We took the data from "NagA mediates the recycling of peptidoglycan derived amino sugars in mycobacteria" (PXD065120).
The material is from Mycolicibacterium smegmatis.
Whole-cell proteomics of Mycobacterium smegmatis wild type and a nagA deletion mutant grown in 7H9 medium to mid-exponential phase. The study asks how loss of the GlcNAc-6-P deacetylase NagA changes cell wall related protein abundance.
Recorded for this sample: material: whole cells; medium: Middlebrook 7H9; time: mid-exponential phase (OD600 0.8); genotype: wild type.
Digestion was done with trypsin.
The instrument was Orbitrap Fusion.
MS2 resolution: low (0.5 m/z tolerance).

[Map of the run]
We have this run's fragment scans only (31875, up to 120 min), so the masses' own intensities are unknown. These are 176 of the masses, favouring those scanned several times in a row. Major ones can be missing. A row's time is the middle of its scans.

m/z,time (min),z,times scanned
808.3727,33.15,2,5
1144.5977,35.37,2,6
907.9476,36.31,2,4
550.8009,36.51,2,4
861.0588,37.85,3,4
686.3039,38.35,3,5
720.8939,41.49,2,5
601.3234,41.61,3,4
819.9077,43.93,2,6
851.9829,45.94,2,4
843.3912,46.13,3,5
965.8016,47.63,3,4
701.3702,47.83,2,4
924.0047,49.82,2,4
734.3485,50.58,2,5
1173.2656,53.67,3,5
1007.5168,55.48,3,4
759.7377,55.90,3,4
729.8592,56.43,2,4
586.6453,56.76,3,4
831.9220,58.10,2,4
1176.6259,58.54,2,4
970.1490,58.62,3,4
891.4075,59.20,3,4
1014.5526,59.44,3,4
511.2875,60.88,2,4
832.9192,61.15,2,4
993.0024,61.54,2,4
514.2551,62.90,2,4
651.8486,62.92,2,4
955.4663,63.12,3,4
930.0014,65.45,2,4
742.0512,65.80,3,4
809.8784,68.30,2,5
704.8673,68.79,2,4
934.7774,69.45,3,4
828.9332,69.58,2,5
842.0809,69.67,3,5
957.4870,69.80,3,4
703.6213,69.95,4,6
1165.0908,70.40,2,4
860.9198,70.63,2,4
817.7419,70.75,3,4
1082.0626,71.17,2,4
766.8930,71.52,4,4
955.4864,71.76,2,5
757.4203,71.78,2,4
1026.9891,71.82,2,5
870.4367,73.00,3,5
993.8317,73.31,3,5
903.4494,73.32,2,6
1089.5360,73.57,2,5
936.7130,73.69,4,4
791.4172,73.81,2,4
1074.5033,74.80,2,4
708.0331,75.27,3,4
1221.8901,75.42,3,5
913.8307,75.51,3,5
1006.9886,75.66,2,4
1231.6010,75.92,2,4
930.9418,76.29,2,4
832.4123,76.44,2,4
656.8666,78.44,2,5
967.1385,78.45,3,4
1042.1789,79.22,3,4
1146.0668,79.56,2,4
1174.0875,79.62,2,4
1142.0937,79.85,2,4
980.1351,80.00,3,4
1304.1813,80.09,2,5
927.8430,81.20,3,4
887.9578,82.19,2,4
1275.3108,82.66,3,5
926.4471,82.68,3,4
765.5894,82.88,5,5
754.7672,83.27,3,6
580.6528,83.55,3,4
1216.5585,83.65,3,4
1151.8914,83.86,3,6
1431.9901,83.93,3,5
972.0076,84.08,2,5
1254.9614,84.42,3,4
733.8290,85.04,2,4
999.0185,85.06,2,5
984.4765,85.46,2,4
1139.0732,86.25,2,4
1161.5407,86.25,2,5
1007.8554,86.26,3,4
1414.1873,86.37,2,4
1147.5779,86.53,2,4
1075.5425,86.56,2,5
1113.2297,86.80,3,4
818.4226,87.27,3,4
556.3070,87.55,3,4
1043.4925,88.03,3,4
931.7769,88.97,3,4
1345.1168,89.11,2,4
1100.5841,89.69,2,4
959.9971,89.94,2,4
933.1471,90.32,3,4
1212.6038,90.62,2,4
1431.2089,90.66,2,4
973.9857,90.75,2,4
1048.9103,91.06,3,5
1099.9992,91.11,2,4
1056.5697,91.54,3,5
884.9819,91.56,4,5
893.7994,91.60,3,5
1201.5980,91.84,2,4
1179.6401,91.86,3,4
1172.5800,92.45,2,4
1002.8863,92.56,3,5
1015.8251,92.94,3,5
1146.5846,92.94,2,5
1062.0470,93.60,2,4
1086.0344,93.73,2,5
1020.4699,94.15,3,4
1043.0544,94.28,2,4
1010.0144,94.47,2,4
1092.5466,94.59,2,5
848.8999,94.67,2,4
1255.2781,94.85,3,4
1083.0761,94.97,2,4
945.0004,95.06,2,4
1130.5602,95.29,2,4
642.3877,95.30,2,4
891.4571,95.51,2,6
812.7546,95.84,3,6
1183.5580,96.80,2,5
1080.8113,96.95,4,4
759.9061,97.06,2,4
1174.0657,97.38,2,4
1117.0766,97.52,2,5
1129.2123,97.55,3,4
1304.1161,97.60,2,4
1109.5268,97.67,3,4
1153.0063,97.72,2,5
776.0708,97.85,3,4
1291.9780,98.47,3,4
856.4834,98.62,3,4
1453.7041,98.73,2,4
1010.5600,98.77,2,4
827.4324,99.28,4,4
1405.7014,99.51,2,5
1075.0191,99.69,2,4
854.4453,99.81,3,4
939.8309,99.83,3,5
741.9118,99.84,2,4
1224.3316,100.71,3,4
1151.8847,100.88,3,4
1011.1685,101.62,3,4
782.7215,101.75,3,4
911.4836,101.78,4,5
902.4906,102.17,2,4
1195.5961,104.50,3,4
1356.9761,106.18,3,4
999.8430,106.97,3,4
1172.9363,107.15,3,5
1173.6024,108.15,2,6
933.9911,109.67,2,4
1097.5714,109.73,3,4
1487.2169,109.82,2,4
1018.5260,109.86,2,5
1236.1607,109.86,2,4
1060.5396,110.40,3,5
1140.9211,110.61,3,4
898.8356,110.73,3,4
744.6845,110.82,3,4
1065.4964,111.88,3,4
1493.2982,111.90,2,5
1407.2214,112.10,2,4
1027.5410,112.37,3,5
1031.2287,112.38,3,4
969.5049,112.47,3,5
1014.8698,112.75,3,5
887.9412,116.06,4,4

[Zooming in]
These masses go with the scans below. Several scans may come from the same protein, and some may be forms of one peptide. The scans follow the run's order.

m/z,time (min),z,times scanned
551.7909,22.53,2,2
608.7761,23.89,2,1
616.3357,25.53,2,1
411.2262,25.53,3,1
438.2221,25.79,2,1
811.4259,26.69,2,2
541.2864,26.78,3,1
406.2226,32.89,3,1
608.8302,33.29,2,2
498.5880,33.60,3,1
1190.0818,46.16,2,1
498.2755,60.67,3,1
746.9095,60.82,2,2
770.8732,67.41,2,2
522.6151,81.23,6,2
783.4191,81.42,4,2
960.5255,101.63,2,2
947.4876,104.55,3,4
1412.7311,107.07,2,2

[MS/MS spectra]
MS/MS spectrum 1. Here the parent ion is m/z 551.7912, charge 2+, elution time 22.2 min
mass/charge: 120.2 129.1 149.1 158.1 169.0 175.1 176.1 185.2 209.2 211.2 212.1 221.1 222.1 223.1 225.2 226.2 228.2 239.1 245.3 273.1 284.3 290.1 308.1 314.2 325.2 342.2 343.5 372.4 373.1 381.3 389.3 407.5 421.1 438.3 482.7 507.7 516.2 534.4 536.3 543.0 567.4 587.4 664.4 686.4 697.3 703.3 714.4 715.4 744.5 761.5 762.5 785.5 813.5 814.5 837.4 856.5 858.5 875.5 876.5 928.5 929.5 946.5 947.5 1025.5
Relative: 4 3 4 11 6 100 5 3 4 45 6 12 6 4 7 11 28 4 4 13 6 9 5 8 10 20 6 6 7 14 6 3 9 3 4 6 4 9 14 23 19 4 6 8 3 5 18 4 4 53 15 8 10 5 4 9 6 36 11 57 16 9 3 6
Peptide: ARNPQFVDR (0.99)
Source protein: Glycine dehydrogenase (decarboxylating) (gcvP, A0QYF7)
Marked peaks: F immonium at 120.2, y1-NH3+ at 158.1, y1+ at 175.1, b2-NH3+ at 211.2, b2+ at 228.2, y2-NH3+ at 273.1, y2+ at 290.1, a3+ at 314.2, b3-NH3+ at 325.2, b3+ at 342.2, y6++ at 381.3, y3+ at 389.3, y7++ at 438.3, y4+ at 536.3, p-H2O++ at 543.0, b5+ at 567.4, y5+ at 664.4, a6+ at 686.4, b6+ at 714.4, b6+ iso1 at 715.4, y6-NH3+ at 744.5, y6+ at 761.5, y6+ iso1 at 762.5, a7+ at 785.5, b7+ at 813.5, b7+ iso1 at 814.5, y7-NH3+ at 858.5, y7+ at 875.5, y7+ iso1 at 876.5, b8+ at 928.5, b8+ iso1 at 929.5

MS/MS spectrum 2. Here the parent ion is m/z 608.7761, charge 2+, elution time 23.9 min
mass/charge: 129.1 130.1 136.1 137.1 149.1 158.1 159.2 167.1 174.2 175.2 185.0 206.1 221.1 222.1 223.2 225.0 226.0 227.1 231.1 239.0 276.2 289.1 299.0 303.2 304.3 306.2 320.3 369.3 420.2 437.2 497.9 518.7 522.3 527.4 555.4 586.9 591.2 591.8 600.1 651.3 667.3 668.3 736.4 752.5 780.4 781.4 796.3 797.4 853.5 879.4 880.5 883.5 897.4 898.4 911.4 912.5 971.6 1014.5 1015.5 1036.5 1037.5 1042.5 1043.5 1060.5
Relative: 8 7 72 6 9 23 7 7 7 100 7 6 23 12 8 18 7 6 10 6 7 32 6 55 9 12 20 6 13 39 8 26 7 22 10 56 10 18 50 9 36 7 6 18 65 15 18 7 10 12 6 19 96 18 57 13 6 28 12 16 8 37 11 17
Peptide: YRTETEMMR (0.99)
Source protein: Glycine dehydrogenase (decarboxylating) (gcvP, A0QYF7)
Marked peaks: y1-NH3+ at 158.1, y1+ at 175.2, y2-NH3+ at 289.1, b2-NH3+ at 303.2, y2+ at 306.2, b2+ at 320.3, y3-NH3+ at 420.2, y3+ at 437.2, a4+ at 522.3, y8++ at 527.4, p-H2O++ at 600.1, b5+ at 651.3, y5+ at 667.3, y5+ iso1 at 668.3, b6+ at 780.4, b6+ iso1 at 781.4, y6+ at 796.3, y6+ iso1 at 797.4, y7-H2O+ at 879.4, y7+ at 897.4, y7+ iso1 at 898.4, b7+ at 911.4, b7+ iso1 at 912.5, a8+ at 1014.5, y8-NH3+ at 1036.5, y8-NH3+ iso1 at 1037.5, b8+ at 1042.5, b8+ iso1 at 1043.5

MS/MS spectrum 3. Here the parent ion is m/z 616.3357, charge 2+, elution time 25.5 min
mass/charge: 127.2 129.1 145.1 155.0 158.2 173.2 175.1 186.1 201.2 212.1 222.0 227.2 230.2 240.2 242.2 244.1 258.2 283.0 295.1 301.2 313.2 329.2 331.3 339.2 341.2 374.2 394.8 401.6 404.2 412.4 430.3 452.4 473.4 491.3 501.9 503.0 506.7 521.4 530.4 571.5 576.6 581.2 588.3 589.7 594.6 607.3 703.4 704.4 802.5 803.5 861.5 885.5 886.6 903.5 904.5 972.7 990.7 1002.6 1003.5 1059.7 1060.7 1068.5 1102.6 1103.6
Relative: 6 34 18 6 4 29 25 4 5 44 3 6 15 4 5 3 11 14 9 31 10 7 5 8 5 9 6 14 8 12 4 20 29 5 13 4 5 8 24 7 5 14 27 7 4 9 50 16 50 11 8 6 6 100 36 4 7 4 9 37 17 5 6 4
Peptide: ATGVTVDDVAKR (0.99)
Source protein: Glycine dehydrogenase (decarboxylating) (gcvP, A0QYF7)
Marked peaks: a2+ at 145.1, b2-H2O+ at 155.0, y1-NH3+ at 158.2, b2+ at 173.2, y1+ at 175.1, b3-H2O+ at 212.1, b3+ at 230.2, a4+ at 301.2, b4+ at 329.2, y3+ at 374.2, b5-H2O+ at 412.4, b5+ at 430.3, y8++ at 452.4, y4+ at 473.4, y9++ at 501.9, y10-H2O++ at 521.4, y10++ at 530.4, y11++ at 581.2, y5+ at 588.3, p-H2O++ at 607.3, y6+ at 703.4, y6+ iso1 at 704.4, y7+ at 802.5, y7+ iso1 at 803.5, y8-H2O+ at 885.5, y8+ at 903.5, y8+ iso1 at 904.5, y9+ at 1002.6, y10+ at 1059.7, y10+ iso1 at 1060.7

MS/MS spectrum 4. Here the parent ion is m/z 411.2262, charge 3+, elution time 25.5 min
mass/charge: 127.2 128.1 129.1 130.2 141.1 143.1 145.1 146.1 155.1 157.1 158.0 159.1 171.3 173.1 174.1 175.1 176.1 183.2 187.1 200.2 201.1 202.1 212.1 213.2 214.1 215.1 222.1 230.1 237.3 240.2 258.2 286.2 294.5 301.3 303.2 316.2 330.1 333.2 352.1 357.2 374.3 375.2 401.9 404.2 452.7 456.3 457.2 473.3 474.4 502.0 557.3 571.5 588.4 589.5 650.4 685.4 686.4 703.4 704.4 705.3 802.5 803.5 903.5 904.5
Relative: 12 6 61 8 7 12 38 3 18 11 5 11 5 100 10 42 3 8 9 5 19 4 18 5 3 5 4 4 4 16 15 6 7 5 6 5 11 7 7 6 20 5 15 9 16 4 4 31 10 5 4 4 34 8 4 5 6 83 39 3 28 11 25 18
The same neutral mass as scan 3, in a different charge state and at about the same time. Shared peaks include scan 3's y3+, y4+, y5+, y6+, y7+, y8+, y8++ and y9++.
Peptide: ATGVTVDDVAKR (0.99)
Source protein: Glycine dehydrogenase (decarboxylating) (gcvP, A0QYF7)
Marked peaks: a2+ at 145.1, b2-H2O+ at 155.1, y1-H2O+ at 157.1, b2+ at 173.1, y1+ at 175.1, b3-H2O+ at 212.1, b3+ at 230.1, y4++ at 237.3, y2-NH3+ at 286.2, y2+ at 303.2, y3+ at 374.3, y3+ iso1 at 375.2, y7++ at 401.9, y8++ at 452.7, y4+ at 473.3, y4+ iso1 at 474.4, y9++ at 502.0, y5-NH3+ at 571.5, y5+ at 588.4, y5+ iso1 at 589.5, y6-H2O+ at 685.4, y6-NH3+ at 686.4, y6+ at 703.4, y6+ iso1 at 704.4, y7+ at 802.5, y7+ iso1 at 803.5, y8+ at 903.5, y8+ iso1 at 904.5

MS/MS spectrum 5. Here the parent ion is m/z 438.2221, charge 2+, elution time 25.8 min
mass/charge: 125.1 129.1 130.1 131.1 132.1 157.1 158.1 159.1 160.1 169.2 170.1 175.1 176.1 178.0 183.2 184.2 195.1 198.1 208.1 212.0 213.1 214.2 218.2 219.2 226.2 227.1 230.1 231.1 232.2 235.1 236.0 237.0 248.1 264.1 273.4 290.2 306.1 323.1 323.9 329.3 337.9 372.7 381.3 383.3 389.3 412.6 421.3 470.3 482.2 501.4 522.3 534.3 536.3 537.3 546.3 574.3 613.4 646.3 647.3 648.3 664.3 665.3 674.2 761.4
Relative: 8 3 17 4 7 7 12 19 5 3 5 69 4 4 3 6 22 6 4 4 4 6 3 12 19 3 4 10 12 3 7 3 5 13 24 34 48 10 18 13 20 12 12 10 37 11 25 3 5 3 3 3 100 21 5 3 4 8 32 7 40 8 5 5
Relative to scan 1, the neutral mass is about 227.14 Da lighter. The peaks in common include scan 1's y1+, y2+, y3+, y4+, y5+, y6+ and y6++.
Peptide: NPQFVDR (0.99)
Source protein: Glycine dehydrogenase (decarboxylating) (gcvP, A0QYF7)
Marked peaks: y1-H2O+ at 157.1, y1-NH3+ at 158.1, y1+ at 175.1, a2+ at 184.2, b2-NH3+ at 195.1, b2+ at 212.0, y2+ at 290.2, b3-NH3+ at 323.1, y6++ at 381.3, y3+ at 389.3, b4-NH3+ at 470.3, y4+ at 536.3, y4+ iso1 at 537.3, y5-H2O+ at 646.3, y5-NH3+ at 647.3, y5-NH3+ iso1 at 648.3, y5+ at 664.3, y5+ iso1 at 665.3, y6+ at 761.4

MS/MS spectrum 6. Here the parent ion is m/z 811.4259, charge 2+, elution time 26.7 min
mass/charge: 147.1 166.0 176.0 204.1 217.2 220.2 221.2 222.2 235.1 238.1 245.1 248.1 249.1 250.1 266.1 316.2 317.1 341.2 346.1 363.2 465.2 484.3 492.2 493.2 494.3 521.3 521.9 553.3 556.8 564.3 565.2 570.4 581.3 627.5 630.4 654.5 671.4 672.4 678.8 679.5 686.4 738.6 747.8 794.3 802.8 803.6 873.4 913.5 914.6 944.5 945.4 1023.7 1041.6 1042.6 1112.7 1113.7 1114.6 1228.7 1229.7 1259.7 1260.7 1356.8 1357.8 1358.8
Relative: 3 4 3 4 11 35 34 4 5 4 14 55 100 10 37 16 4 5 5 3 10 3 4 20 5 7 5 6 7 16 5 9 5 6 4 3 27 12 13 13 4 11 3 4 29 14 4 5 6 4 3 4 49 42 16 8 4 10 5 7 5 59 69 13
Peptide: QHPFAPASDTPGLRK (0.99)
Source protein: Glycine dehydrogenase (decarboxylating) (gcvP, A0QYF7)
Marked peaks: y1+ at 147.1, a2+ at 238.1, b2-H2O+ at 248.1, b2-NH3+ at 249.1, b2+ at 266.1, b3-NH3+ at 346.1, b3+ at 363.2, b4-H2O+ at 492.2, b4-NH3+ at 493.2, b4-NH3+ iso1 at 494.3, y10++ at 521.3, y11++ at 556.8, b5-NH3+ at 564.3, b5-NH3+ iso1 at 565.2, y5+ at 570.4, b5+ at 581.3, y12++ at 630.4, y6-NH3+ at 654.5, y6+ at 671.4, y6+ iso1 at 672.4, y13++ at 678.8, b14++ or y14-H2O++ at 738.6, y8+ at 873.4, y9+ at 944.5, y10-H2O+ at 1023.7, y10+ at 1041.6, y11+ at 1112.7, y11+ iso1 at 1113.7, y12+ at 1259.7, y12+ iso1 at 1260.7, y13+ at 1356.8

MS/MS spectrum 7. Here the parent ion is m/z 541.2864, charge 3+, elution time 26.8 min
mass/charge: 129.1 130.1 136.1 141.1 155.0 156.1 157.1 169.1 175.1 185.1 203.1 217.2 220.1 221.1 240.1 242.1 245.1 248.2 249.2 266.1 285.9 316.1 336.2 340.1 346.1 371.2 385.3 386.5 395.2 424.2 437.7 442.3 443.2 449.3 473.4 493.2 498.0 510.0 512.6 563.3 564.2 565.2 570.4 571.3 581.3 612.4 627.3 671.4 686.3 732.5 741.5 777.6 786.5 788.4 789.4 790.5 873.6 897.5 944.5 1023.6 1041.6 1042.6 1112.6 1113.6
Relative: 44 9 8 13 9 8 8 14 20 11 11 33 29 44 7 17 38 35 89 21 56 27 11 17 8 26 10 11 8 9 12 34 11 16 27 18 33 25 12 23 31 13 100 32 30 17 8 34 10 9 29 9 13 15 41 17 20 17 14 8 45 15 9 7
Same neutral mass as scan 6, in a different charge state and at about the same time. Shared peaks include that scan's b2+, b5+, y5+, y6+, y8+, y9+, y10+ and y11+.
Peptide: QHPFAPASDTPGLRK (0.99)
Source protein: Glycine dehydrogenase (decarboxylating) (gcvP, A0QYF7)
Marked peaks: y1-H2O+ at 129.1, b2-H2O+ at 248.2, b2+ at 266.1, y5++ at 285.9, y6++ at 336.2, b3-NH3+ at 346.1, y8++ at 437.7, y4+ at 473.4, b5-H2O+ at 563.3, b5-NH3+ at 564.2, b5-NH3+ iso1 at 565.2, y5+ at 570.4, y5+ iso1 at 571.3, b5+ at 581.3, y6+ at 671.4, y7+ at 786.5, y8+ at 873.6, y9+ at 944.5, y10+ at 1041.6, y10+ iso1 at 1042.6, y11+ at 1112.6, y11+ iso1 at 1113.6

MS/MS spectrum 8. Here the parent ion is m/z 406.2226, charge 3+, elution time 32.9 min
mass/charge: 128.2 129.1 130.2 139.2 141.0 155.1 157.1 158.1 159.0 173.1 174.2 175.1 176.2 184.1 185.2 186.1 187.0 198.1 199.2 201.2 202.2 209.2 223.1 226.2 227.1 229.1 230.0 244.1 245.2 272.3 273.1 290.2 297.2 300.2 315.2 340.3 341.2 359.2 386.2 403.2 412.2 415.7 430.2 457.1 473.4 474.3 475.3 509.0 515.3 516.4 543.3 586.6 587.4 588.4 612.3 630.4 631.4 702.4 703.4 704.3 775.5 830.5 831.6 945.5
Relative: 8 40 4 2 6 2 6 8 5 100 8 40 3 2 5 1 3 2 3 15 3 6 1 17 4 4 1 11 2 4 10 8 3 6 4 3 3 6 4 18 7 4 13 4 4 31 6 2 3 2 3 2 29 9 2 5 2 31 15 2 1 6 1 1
Peptide: SLADKDIALDR (0.99)
Source protein: Glycine dehydrogenase (decarboxylating) (gcvP, A0QYF7)
Marked peaks: y1-NH3+ at 158.1, a2+ at 173.1, y1+ at 175.1, b2+ at 201.2, a3+ at 244.1, y2-NH3+ at 273.1, y2+ at 290.2, a4+ at 359.2, y3-NH3+ at 386.2, y3+ at 403.2, y7++ at 415.7, y8++ at 473.4, y4+ at 474.3, y4+ iso1 at 475.3, y9++ at 509.0, b5+ at 515.3, b5+ iso1 at 516.4, y5+ at 587.4, y5+ iso1 at 588.4, b6-H2O+ at 612.3, b6+ at 630.4, b6+ iso1 at 631.4, y6+ at 702.4, y6+ iso1 at 703.4, y7+ at 830.5, y7+ iso1 at 831.6, y8+ at 945.5

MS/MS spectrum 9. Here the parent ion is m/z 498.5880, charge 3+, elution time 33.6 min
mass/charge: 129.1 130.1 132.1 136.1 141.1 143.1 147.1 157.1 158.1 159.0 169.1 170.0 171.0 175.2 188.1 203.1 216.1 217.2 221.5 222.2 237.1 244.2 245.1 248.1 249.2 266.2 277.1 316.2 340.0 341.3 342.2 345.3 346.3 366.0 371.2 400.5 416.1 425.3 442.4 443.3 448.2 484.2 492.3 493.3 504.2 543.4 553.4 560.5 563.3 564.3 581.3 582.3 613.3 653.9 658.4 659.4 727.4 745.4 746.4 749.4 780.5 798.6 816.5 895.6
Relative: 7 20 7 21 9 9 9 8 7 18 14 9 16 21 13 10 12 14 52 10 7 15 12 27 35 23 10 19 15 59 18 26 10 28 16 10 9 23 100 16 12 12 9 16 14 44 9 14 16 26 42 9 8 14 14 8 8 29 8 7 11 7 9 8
Against scan 6, this peptide measures about 128.10 Da lighter. The peaks in common include scan 6's b2+ and b5+. Moved by the same mass: scan 6's y5+ to 442.4 (y4+ here), y6+ to 543.4 (y5+ here), y8+ to 745.4 (y7+ here), y9+ to 816.5 (y8+ here).
Peptide: QHPFAPASDTPGLR (0.99)
Source protein: Glycine dehydrogenase (decarboxylating) (gcvP, A0QYF7)
Marked peaks: y1-H2O+ at 157.1, y1+ at 175.2, b2-H2O+ at 248.1, b2-NH3+ at 249.2, b2+ at 266.2, b6++ at 340.0, y3+ at 345.3, y4-NH3+ at 425.3, y4+ at 442.4, y4+ iso1 at 443.3, b4-H2O+ at 492.3, y5+ at 543.4, a5+ at 553.4, b5-H2O+ at 563.3, b5-NH3+ at 564.3, b5+ at 581.3, b5+ iso1 at 582.3, y6+ at 658.4, y6+ iso1 at 659.4, y7+ at 745.4, y7+ iso1 at 746.4, b7+ at 749.4, y8+ at 816.5

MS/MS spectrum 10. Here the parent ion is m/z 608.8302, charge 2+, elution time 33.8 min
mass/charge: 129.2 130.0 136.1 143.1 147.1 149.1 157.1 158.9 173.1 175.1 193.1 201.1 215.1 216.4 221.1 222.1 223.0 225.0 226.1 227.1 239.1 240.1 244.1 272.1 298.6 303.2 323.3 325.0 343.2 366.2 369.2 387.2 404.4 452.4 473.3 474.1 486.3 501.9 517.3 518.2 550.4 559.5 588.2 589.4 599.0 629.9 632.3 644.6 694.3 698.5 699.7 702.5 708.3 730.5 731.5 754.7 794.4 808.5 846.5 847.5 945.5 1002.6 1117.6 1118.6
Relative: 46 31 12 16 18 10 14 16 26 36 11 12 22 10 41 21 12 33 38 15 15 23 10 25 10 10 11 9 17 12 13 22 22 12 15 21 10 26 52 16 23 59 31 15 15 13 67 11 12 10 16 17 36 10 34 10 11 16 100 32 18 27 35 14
The same neutral mass as scan 8, in a different charge state. Shared peaks include scan 8's b2+, y1+, y4+, y6+, y8+ and y8++.
Peptide: SLADKDIALDR (0.90)
Source protein: Glycine dehydrogenase (decarboxylating) (gcvP, A0QYF7)
Marked peaks: y1-H2O+ at 157.1, a2+ at 173.1, y1+ at 175.1, b2+ at 201.1, a3+ at 244.1, b3+ at 272.1, b4-H2O+ at 369.2, b4+ at 387.2, y8++ at 473.3, y4+ at 474.1, y6+ at 702.5, y8+ at 945.5

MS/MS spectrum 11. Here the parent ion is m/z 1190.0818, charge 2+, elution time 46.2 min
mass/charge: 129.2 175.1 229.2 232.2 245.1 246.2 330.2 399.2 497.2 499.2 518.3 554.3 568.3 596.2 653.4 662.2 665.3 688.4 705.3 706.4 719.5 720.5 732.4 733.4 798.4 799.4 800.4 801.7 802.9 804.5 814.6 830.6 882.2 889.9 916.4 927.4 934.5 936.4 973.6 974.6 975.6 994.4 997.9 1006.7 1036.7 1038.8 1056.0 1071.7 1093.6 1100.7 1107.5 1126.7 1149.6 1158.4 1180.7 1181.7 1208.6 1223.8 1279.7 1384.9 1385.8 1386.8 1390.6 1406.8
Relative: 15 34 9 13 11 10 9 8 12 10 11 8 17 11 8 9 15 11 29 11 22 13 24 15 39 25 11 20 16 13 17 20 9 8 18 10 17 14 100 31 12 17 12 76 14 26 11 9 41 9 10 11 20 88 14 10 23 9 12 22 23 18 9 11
Peptide: FGVPM(+15.99)GFGGPHAGYLAVHANHAR (0.99)
Source protein: Glycine dehydrogenase (decarboxylating) (gcvP, A0QYF7)
Marked peaks: y1+ at 175.1, y2-NH3+ at 229.2, y4+ at 497.2, y5+ at 568.3, y6-NH3+ at 688.4, y6+ at 705.3, y6+ iso1 at 706.4, y7+ at 804.5, y16++ at 814.6, y18++ at 916.4, y20++ at 1038.8, y11+ at 1208.6, y12+ at 1279.7

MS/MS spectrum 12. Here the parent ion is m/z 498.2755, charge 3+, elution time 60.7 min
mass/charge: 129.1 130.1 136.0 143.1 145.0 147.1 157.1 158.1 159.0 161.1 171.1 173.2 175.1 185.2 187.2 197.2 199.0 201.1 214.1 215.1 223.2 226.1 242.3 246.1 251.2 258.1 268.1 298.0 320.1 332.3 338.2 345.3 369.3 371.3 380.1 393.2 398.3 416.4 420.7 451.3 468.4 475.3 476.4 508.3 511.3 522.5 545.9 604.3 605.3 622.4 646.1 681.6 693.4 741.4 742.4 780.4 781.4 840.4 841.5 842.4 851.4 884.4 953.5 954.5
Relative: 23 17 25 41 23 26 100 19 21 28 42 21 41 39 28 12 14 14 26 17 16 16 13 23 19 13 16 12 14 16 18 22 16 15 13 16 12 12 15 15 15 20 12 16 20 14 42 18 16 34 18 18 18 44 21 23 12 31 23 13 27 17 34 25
Peptide: AATLTAIASANYVAR (0.99)
Source protein: Glycine dehydrogenase (decarboxylating) (gcvP, A0QYF7)
Marked peaks: Y immonium at 136.0, b2+ at 143.1, y1-H2O+ at 157.1, y3++ at 173.2, y1+ at 175.1, b3-H2O+ at 226.1, y2+ at 246.1, y3+ at 345.3, y4+ at 508.3, b6-H2O+ at 511.3, y5-H2O+ at 604.3, y5+ at 622.4, y6+ at 693.4, y7+ at 780.4, y7+ iso1 at 781.4, y8+ at 851.4

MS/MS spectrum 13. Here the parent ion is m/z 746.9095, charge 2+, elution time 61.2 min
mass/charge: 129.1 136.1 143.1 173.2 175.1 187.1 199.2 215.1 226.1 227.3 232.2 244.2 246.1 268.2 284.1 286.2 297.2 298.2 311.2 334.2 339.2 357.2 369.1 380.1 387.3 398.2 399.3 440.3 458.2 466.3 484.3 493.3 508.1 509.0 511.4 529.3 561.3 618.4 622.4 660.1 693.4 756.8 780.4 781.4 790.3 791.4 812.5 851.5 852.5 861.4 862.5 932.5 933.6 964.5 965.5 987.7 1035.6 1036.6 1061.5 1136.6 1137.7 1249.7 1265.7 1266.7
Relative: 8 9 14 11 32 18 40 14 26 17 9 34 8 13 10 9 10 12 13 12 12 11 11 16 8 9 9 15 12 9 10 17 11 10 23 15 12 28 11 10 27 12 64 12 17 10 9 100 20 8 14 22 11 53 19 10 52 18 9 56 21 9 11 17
The same neutral mass as scan 12, in a different charge state. Recurring here: scan 12's b2+, y1+, y2+, y5+, y6+, y7+ and y8+.
Peptide: AATLTAIASANYVAR (0.99)
Source protein: Glycine dehydrogenase (decarboxylating) (gcvP, A0QYF7)
Marked peaks: Y immonium at 136.1, b2+ at 143.1, y1+ at 175.1, b3-H2O+ at 226.1, b3+ at 244.2, y2+ at 246.1, b4-H2O+ at 339.2, b4+ at 357.2, b5-H2O+ at 440.3, b5+ at 458.2, b6-H2O+ at 511.4, b6+ at 529.3, y5+ at 622.4, y6+ at 693.4, y7+ at 780.4, y7+ iso1 at 781.4, y8+ at 851.5, y8+ iso1 at 852.5, y9+ at 964.5, y9+ iso1 at 965.5, y10+ at 1035.6, y10+ iso1 at 1036.6, y11+ at 1136.6, y11+ iso1 at 1137.7, y12+ at 1249.7

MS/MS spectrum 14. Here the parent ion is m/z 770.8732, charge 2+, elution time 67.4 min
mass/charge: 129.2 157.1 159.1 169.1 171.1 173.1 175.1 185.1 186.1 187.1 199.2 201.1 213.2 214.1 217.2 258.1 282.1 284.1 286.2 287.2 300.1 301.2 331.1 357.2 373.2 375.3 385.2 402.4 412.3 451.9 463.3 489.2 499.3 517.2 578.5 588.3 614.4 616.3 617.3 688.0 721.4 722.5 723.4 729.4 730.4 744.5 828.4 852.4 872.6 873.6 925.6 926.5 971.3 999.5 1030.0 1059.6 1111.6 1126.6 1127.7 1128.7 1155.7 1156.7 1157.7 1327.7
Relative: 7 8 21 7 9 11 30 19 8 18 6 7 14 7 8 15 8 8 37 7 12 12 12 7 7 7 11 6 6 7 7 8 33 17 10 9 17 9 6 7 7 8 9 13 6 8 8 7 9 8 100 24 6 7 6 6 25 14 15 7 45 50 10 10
Peptide: VGSGEWPVDDNPLR (0.98)
Source protein: Glycine dehydrogenase (decarboxylating) (gcvP, A0QYF7)
Marked peaks: a2+ at 129.2, b2+ at 157.1, W immonium at 159.1, y1+ at 175.1, b4+ at 301.2, y3+ at 385.2, a5+ at 402.4, b5-H2O+ at 412.3, y8++ at 463.3, y4+ at 499.3, a6+ at 588.3, y5+ at 614.4, b6+ at 616.3, y13++ at 721.4, y6+ at 729.4, y6+ iso1 at 730.4, y7+ at 828.4, y8+ at 925.6, y8+ iso1 at 926.5, y9+ at 1111.6, b11+ at 1156.7, b11+ iso1 at 1157.7

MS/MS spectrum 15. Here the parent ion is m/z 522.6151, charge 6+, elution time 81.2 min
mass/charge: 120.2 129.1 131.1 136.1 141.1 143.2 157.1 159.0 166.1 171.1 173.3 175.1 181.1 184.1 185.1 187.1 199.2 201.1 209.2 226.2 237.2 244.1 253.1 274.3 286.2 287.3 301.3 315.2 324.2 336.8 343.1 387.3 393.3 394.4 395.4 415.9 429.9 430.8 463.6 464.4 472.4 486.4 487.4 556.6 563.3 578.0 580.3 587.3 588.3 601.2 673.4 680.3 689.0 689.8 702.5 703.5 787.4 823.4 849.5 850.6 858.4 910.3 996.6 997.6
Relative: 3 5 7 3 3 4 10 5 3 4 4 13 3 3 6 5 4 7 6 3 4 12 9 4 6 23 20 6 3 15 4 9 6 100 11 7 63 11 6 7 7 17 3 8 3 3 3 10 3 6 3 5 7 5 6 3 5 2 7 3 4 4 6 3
Peptide: RVHAHADAIASALGDAVVHDKFFDTVLVR (0.99)
Source protein: Glycine dehydrogenase (decarboxylating) (gcvP, A0QYF7)
Marked peaks: y1-H2O+ at 157.1, y1+ at 175.1, y4++ at 244.1, y2+ at 274.3, b5++ at 301.3, b6++ at 336.8, y3+ at 387.3, b3+ at 393.3, b7++ at 394.4, b8++ at 429.9, b4+ at 464.4, y4+ at 486.4, y4+ iso1 at 487.4, b11-H2O++ at 556.6, y5+ at 587.3, y5+ iso1 at 588.3, y6+ at 702.5, y6+ iso1 at 703.5, b7+ at 787.4, y7+ at 849.5, y7+ iso1 at 850.6, b8+ at 858.4, y8+ at 996.6, y8+ iso1 at 997.6

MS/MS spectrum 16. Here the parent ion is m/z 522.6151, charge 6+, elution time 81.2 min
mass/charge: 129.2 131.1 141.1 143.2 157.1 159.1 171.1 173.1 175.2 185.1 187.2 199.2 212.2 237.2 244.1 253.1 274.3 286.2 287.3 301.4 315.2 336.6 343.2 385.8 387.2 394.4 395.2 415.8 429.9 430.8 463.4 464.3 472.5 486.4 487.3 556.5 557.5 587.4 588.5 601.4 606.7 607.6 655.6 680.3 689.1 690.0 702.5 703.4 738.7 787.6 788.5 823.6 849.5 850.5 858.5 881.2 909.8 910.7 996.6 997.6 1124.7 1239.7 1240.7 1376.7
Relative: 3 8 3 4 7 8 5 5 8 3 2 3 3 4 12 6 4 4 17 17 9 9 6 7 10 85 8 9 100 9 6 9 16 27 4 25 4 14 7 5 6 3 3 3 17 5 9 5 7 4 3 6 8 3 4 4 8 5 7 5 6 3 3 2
Same precursor as scan 15 and at about the same time. Shared peaks include scan 15's y1+, y2+, y3+, y4++, y5+, y6+, y7+ and y8+.
Peptide: RVHAHADAIASALGDAVVHDKFFDTVLVR (0.99)
Source protein: Glycine dehydrogenase (decarboxylating) (gcvP, A0QYF7)
Marked peaks: y1-H2O+ at 157.1, y1+ at 175.2, y4++ at 244.1, y2+ at 274.3, b5++ at 301.4, b6++ at 336.6, y3+ at 387.2, b7++ at 394.4, b8++ at 429.9, b4+ at 464.3, y4+ or b9++ at 486.4, b11-H2O++ at 556.5, y5+ at 587.4, y5+ iso1 at 588.5, b5+ at 601.4, y11++ at 689.1, y6+ at 702.5, y6+ iso1 at 703.4, y14++ at 823.6, y7+ at 849.5, y7+ iso1 at 850.5, b8+ at 858.5, y15++ at 881.2, y8+ at 996.6, y8+ iso1 at 997.6, y9+ at 1124.7, y10+ at 1239.7, y11+ at 1376.7

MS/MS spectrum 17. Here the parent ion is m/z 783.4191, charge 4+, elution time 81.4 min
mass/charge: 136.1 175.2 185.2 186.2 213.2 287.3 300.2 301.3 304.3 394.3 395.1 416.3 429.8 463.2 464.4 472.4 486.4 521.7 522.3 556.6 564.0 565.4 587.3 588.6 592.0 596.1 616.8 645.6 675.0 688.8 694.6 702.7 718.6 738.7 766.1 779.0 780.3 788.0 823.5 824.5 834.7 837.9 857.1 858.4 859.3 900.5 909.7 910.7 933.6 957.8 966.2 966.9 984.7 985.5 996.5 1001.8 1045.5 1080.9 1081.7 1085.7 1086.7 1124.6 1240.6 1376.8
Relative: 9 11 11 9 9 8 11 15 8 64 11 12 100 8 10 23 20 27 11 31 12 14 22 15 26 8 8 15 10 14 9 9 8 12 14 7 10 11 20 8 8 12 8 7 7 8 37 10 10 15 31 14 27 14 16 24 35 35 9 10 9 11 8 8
Same neutral mass as scan 15, in a different charge state and at about the same time. Recurring here: that scan's b4+, b5++, b7++, b8+, b8++, y1+, y5+ and y8+.
Peptide: RVHAHADAIASALGDAVVHDKFFDTVLVR (0.99)
Source protein: Glycine dehydrogenase (decarboxylating) (gcvP, A0QYF7)
Marked peaks: y1+ at 175.2, b5++ at 301.3, b7++ at 394.3, b8++ at 429.8, b4+ at 464.4, y4+ or b9++ at 486.4, b10++ at 521.7, b11++ at 565.4, y5+ at 587.3, y11++ at 688.8, y13++ at 788.0, y14++ at 823.5, b8+ at 858.4, y16-H2O++ at 900.5, y16++ at 909.7, y17++ at 966.2, y8+ at 996.5, y18++ at 1001.8, y19++ at 1045.5, y20++ at 1080.9, y9+ at 1124.6, y11+ at 1376.8

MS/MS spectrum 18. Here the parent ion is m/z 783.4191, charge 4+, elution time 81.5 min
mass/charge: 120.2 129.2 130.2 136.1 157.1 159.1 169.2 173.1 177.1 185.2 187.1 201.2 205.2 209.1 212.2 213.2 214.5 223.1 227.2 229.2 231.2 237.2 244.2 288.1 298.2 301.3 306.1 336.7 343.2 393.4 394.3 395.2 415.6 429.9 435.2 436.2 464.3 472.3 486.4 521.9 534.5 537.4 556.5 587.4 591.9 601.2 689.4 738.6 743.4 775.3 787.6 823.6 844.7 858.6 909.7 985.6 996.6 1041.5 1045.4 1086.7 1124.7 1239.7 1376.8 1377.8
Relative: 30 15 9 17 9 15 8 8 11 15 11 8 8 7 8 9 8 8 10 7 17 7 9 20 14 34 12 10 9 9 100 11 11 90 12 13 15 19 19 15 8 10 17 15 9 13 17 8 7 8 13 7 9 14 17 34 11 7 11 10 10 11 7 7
Same precursor as scan 17 and at about the same time. Shared peaks include scan 17's b10++, y5+, y8+, y9+, y11+, y14++, y16++ and y19++.
Peptide: RVHAHADAIASALGDAVVHDKFFDTVLVR (0.99)
Source protein: Glycine dehydrogenase (decarboxylating) (gcvP, A0QYF7)
Marked peaks: F immonium at 120.2, y1-H2O+ at 157.1, b5++ at 301.3, b6++ at 336.7, b3+ at 393.4, b7++ at 394.3, b8++ at 429.9, b4+ at 464.3, y4+ at 486.4, b10++ at 521.9, y5+ at 587.4, b5+ or b12++ at 601.2, y12++ at 738.6, b15++ at 743.4, b7+ at 787.6, y14++ at 823.6, b8+ at 858.6, y16++ at 909.7, y8+ at 996.6, y19++ at 1045.4, y9+ at 1124.7, y10+ at 1239.7, y11+ at 1376.8, y11+ iso1 at 1377.8

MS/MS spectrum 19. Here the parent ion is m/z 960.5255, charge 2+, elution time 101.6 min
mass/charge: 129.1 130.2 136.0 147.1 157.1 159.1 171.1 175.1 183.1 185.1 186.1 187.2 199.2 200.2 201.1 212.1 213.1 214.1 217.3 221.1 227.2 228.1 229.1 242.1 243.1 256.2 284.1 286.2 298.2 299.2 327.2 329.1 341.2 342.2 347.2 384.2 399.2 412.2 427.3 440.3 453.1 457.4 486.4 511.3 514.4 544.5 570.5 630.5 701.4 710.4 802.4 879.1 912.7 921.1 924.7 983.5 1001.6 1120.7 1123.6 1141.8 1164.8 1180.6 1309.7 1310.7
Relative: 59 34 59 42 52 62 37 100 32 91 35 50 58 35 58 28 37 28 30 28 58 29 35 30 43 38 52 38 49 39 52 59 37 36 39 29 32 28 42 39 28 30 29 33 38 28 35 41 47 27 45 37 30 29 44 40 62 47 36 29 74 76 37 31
Peptide: LLVDTDVYAQTAAVLATR (0.90)
Source protein: Glycine dehydrogenase (decarboxylating) (gcvP, A0QYF7)
Marked peaks: Y immonium at 136.0, y1-H2O+ at 157.1, y1+ at 175.1, a2+ at 199.2, b2+ at 227.2, a3+ at 298.2, y3+ at 347.2, y6+ at 630.5, y7+ at 701.4, y8+ at 802.4, y10+ at 1001.6, y11+ at 1164.8

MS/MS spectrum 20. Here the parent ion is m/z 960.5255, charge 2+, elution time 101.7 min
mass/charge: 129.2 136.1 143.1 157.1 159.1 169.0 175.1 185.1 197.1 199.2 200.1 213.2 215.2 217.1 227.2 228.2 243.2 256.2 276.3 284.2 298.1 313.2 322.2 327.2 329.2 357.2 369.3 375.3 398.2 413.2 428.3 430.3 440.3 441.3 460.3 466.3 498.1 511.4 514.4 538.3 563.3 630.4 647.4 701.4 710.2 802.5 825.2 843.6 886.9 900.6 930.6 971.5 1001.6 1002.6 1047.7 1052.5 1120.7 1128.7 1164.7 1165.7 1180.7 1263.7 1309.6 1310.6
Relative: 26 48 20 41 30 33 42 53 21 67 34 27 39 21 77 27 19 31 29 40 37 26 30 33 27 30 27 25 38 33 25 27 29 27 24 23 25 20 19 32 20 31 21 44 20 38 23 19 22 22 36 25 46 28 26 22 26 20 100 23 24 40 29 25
The same precursor as scan 19 and at about the same time. Shared peaks include that scan's b2+, y1+, y6+, y7+, y8+, y10+ and y11+.
Peptide: LLVDTDVYAQTAAVLATR (0.99)
Source protein: Glycine dehydrogenase (decarboxylating) (gcvP, A0QYF7)
Marked peaks: Y immonium at 136.1, y1-H2O+ at 157.1, y1+ at 175.1, a2+ at 199.2, b2+ at 227.2, y2+ at 276.3, a3+ at 298.1, y3-H2O+ at 329.2, b4+ at 441.3, y4+ at 460.3, a5+ at 514.4, y6+ at 630.4, y7+ at 701.4, y8+ at 802.5, y9+ at 930.6, y10+ at 1001.6, y10+ iso1 at 1002.6, y11+ at 1164.7, y11+ iso1 at 1165.7, y12+ at 1263.7

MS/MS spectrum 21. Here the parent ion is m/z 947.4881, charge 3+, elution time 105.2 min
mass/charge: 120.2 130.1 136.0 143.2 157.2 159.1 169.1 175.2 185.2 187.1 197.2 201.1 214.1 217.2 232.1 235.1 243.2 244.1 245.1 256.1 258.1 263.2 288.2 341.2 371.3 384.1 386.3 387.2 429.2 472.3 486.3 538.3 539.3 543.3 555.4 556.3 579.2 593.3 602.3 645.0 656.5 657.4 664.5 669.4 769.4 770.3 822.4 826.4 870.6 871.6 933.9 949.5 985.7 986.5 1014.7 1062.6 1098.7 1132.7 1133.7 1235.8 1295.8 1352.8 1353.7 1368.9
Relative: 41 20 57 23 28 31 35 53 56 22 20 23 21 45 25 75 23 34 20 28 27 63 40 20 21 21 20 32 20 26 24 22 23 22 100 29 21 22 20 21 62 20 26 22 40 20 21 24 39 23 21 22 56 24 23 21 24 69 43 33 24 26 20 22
Peptide: ALADTNTVAVSM(+15.99)IGQGYFDTLTPAVLR (0.99)
Source protein: Glycine dehydrogenase (decarboxylating) (gcvP, A0QYF7)
Marked peaks: F immonium at 120.2, Y immonium at 136.0, a2+ or y1-H2O+ at 157.2, y1+ at 175.2, b2+ at 185.2, b3+ at 256.1, y2+ at 288.2, b4+ at 371.3, y3+ at 387.2, b5+ at 472.3, y5-NH3+ at 538.3, y5+ at 555.4, y5+ iso1 at 556.3, y6+ at 656.5, y6+ iso1 at 657.4, b7-H2O+ at 669.4, y14++ or y7+ at 769.4, y15++ at 826.4, y8+ at 870.6, y8+ iso1 at 871.6, y9+ at 985.7, y9+ iso1 at 986.5, y10+ at 1132.7, y10+ iso1 at 1133.7, y23++ at 1235.8, y11+ at 1295.8, y12+ at 1352.8, y12+ iso1 at 1353.7

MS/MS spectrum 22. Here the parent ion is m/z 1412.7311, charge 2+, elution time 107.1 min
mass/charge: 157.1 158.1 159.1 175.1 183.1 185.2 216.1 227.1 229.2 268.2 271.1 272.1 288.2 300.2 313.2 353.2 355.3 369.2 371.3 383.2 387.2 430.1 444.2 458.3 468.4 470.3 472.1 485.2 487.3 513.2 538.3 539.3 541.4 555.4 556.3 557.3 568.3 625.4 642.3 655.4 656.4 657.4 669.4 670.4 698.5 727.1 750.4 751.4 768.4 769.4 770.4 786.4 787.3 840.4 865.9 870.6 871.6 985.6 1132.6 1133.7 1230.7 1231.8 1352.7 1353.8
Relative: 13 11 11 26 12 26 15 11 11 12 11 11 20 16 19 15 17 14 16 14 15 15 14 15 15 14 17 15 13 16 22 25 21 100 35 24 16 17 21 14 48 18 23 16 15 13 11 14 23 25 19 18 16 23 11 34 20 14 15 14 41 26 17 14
Relative to scan 21, this peptide measures about 15.99 Da lighter. The peaks in common include that scan's y2+, y3+, y5+, y6+, y8+, y9+, y10+ and y12+.
Peptide: ALADTNTVAVSMIGQGYFDTLTPAVLR (0.99)
Source protein: Glycine dehydrogenase (decarboxylating) (gcvP, A0QYF7)
Marked peaks: y1-H2O+ or a2+ at 157.1, y1+ at 175.1, b2+ at 185.2, y2+ at 288.2, b4-H2O+ at 353.2, y3-H2O+ at 369.2, b4+ at 371.3, y3+ at 387.2, a5+ at 444.2, y4+ at 458.3, b5+ at 472.1, y5-NH3+ at 538.3, y5+ at 555.4, y5+ iso1 at 556.3, b6-H2O+ at 568.3, y6+ at 656.4, y6+ iso1 at 657.4, b7-H2O+ at 669.4, b8-H2O+ at 768.4, b8-NH3+ or y7+ at 769.4, b8+ at 786.4, b9-NH3+ at 840.4, y8+ at 870.6, y8+ iso1 at 871.6, y9+ at 985.6, y10+ at 1132.6, y10+ iso1 at 1133.7, y12+ at 1352.7, y12+ iso1 at 1353.8

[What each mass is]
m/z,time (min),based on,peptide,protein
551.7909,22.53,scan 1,ARNPQFVDR,gcvP
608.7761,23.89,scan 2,YRTETEMMR,gcvP
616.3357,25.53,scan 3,ATGVTVDDVAKR,gcvP
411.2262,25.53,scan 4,ATGVTVDDVAKR,gcvP
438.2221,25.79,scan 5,NPQFVDR,gcvP
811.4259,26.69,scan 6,QHPFAPASDTPGLRK,gcvP
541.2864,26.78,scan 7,QHPFAPASDTPGLRK,gcvP
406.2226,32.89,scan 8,SLADKDIALDR,gcvP
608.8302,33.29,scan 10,SLADKDIALDR,gcvP
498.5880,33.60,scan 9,QHPFAPASDTPGLR,gcvP
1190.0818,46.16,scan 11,FGVPM(+15.99)GFGGPHAGYLAVHANHAR,gcvP
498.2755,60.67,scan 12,AATLTAIASANYVAR,gcvP
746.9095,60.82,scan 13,AATLTAIASANYVAR,gcvP
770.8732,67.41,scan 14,VGSGEWPVDDNPLR,gcvP
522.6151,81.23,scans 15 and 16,RVHAHADAIASALGDAVVHDKFFDTVLVR,gcvP
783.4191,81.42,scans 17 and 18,RVHAHADAIASALGDAVVHDKFFDTVLVR,gcvP
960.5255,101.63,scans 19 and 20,LLVDTDVYAQTAAVLATR,gcvP
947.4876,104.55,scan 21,ALADTNTVAVSM(+15.99)IGQGYFDTLTPAVLR,gcvP
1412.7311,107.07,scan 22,ALADTNTVAVSMIGQGYFDTLTPAVLR,gcvP

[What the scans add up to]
- Scans 1, 2, 3, 4, 5, 6, 7, 8, 9, 10, 11, 12, 13, 14, 15, 16, 17, 18, 19, 20, 21 and 22: 13 peptides of Glycine dehydrogenase (decarboxylating) (gcvP, A0QYF7). These scans cover residues 7-15, 79-105, 178-195, 278-300, 368-396, 471-479, 483-493, 522-536, 766-780, 811-822 and 871-884 of its 946 residues.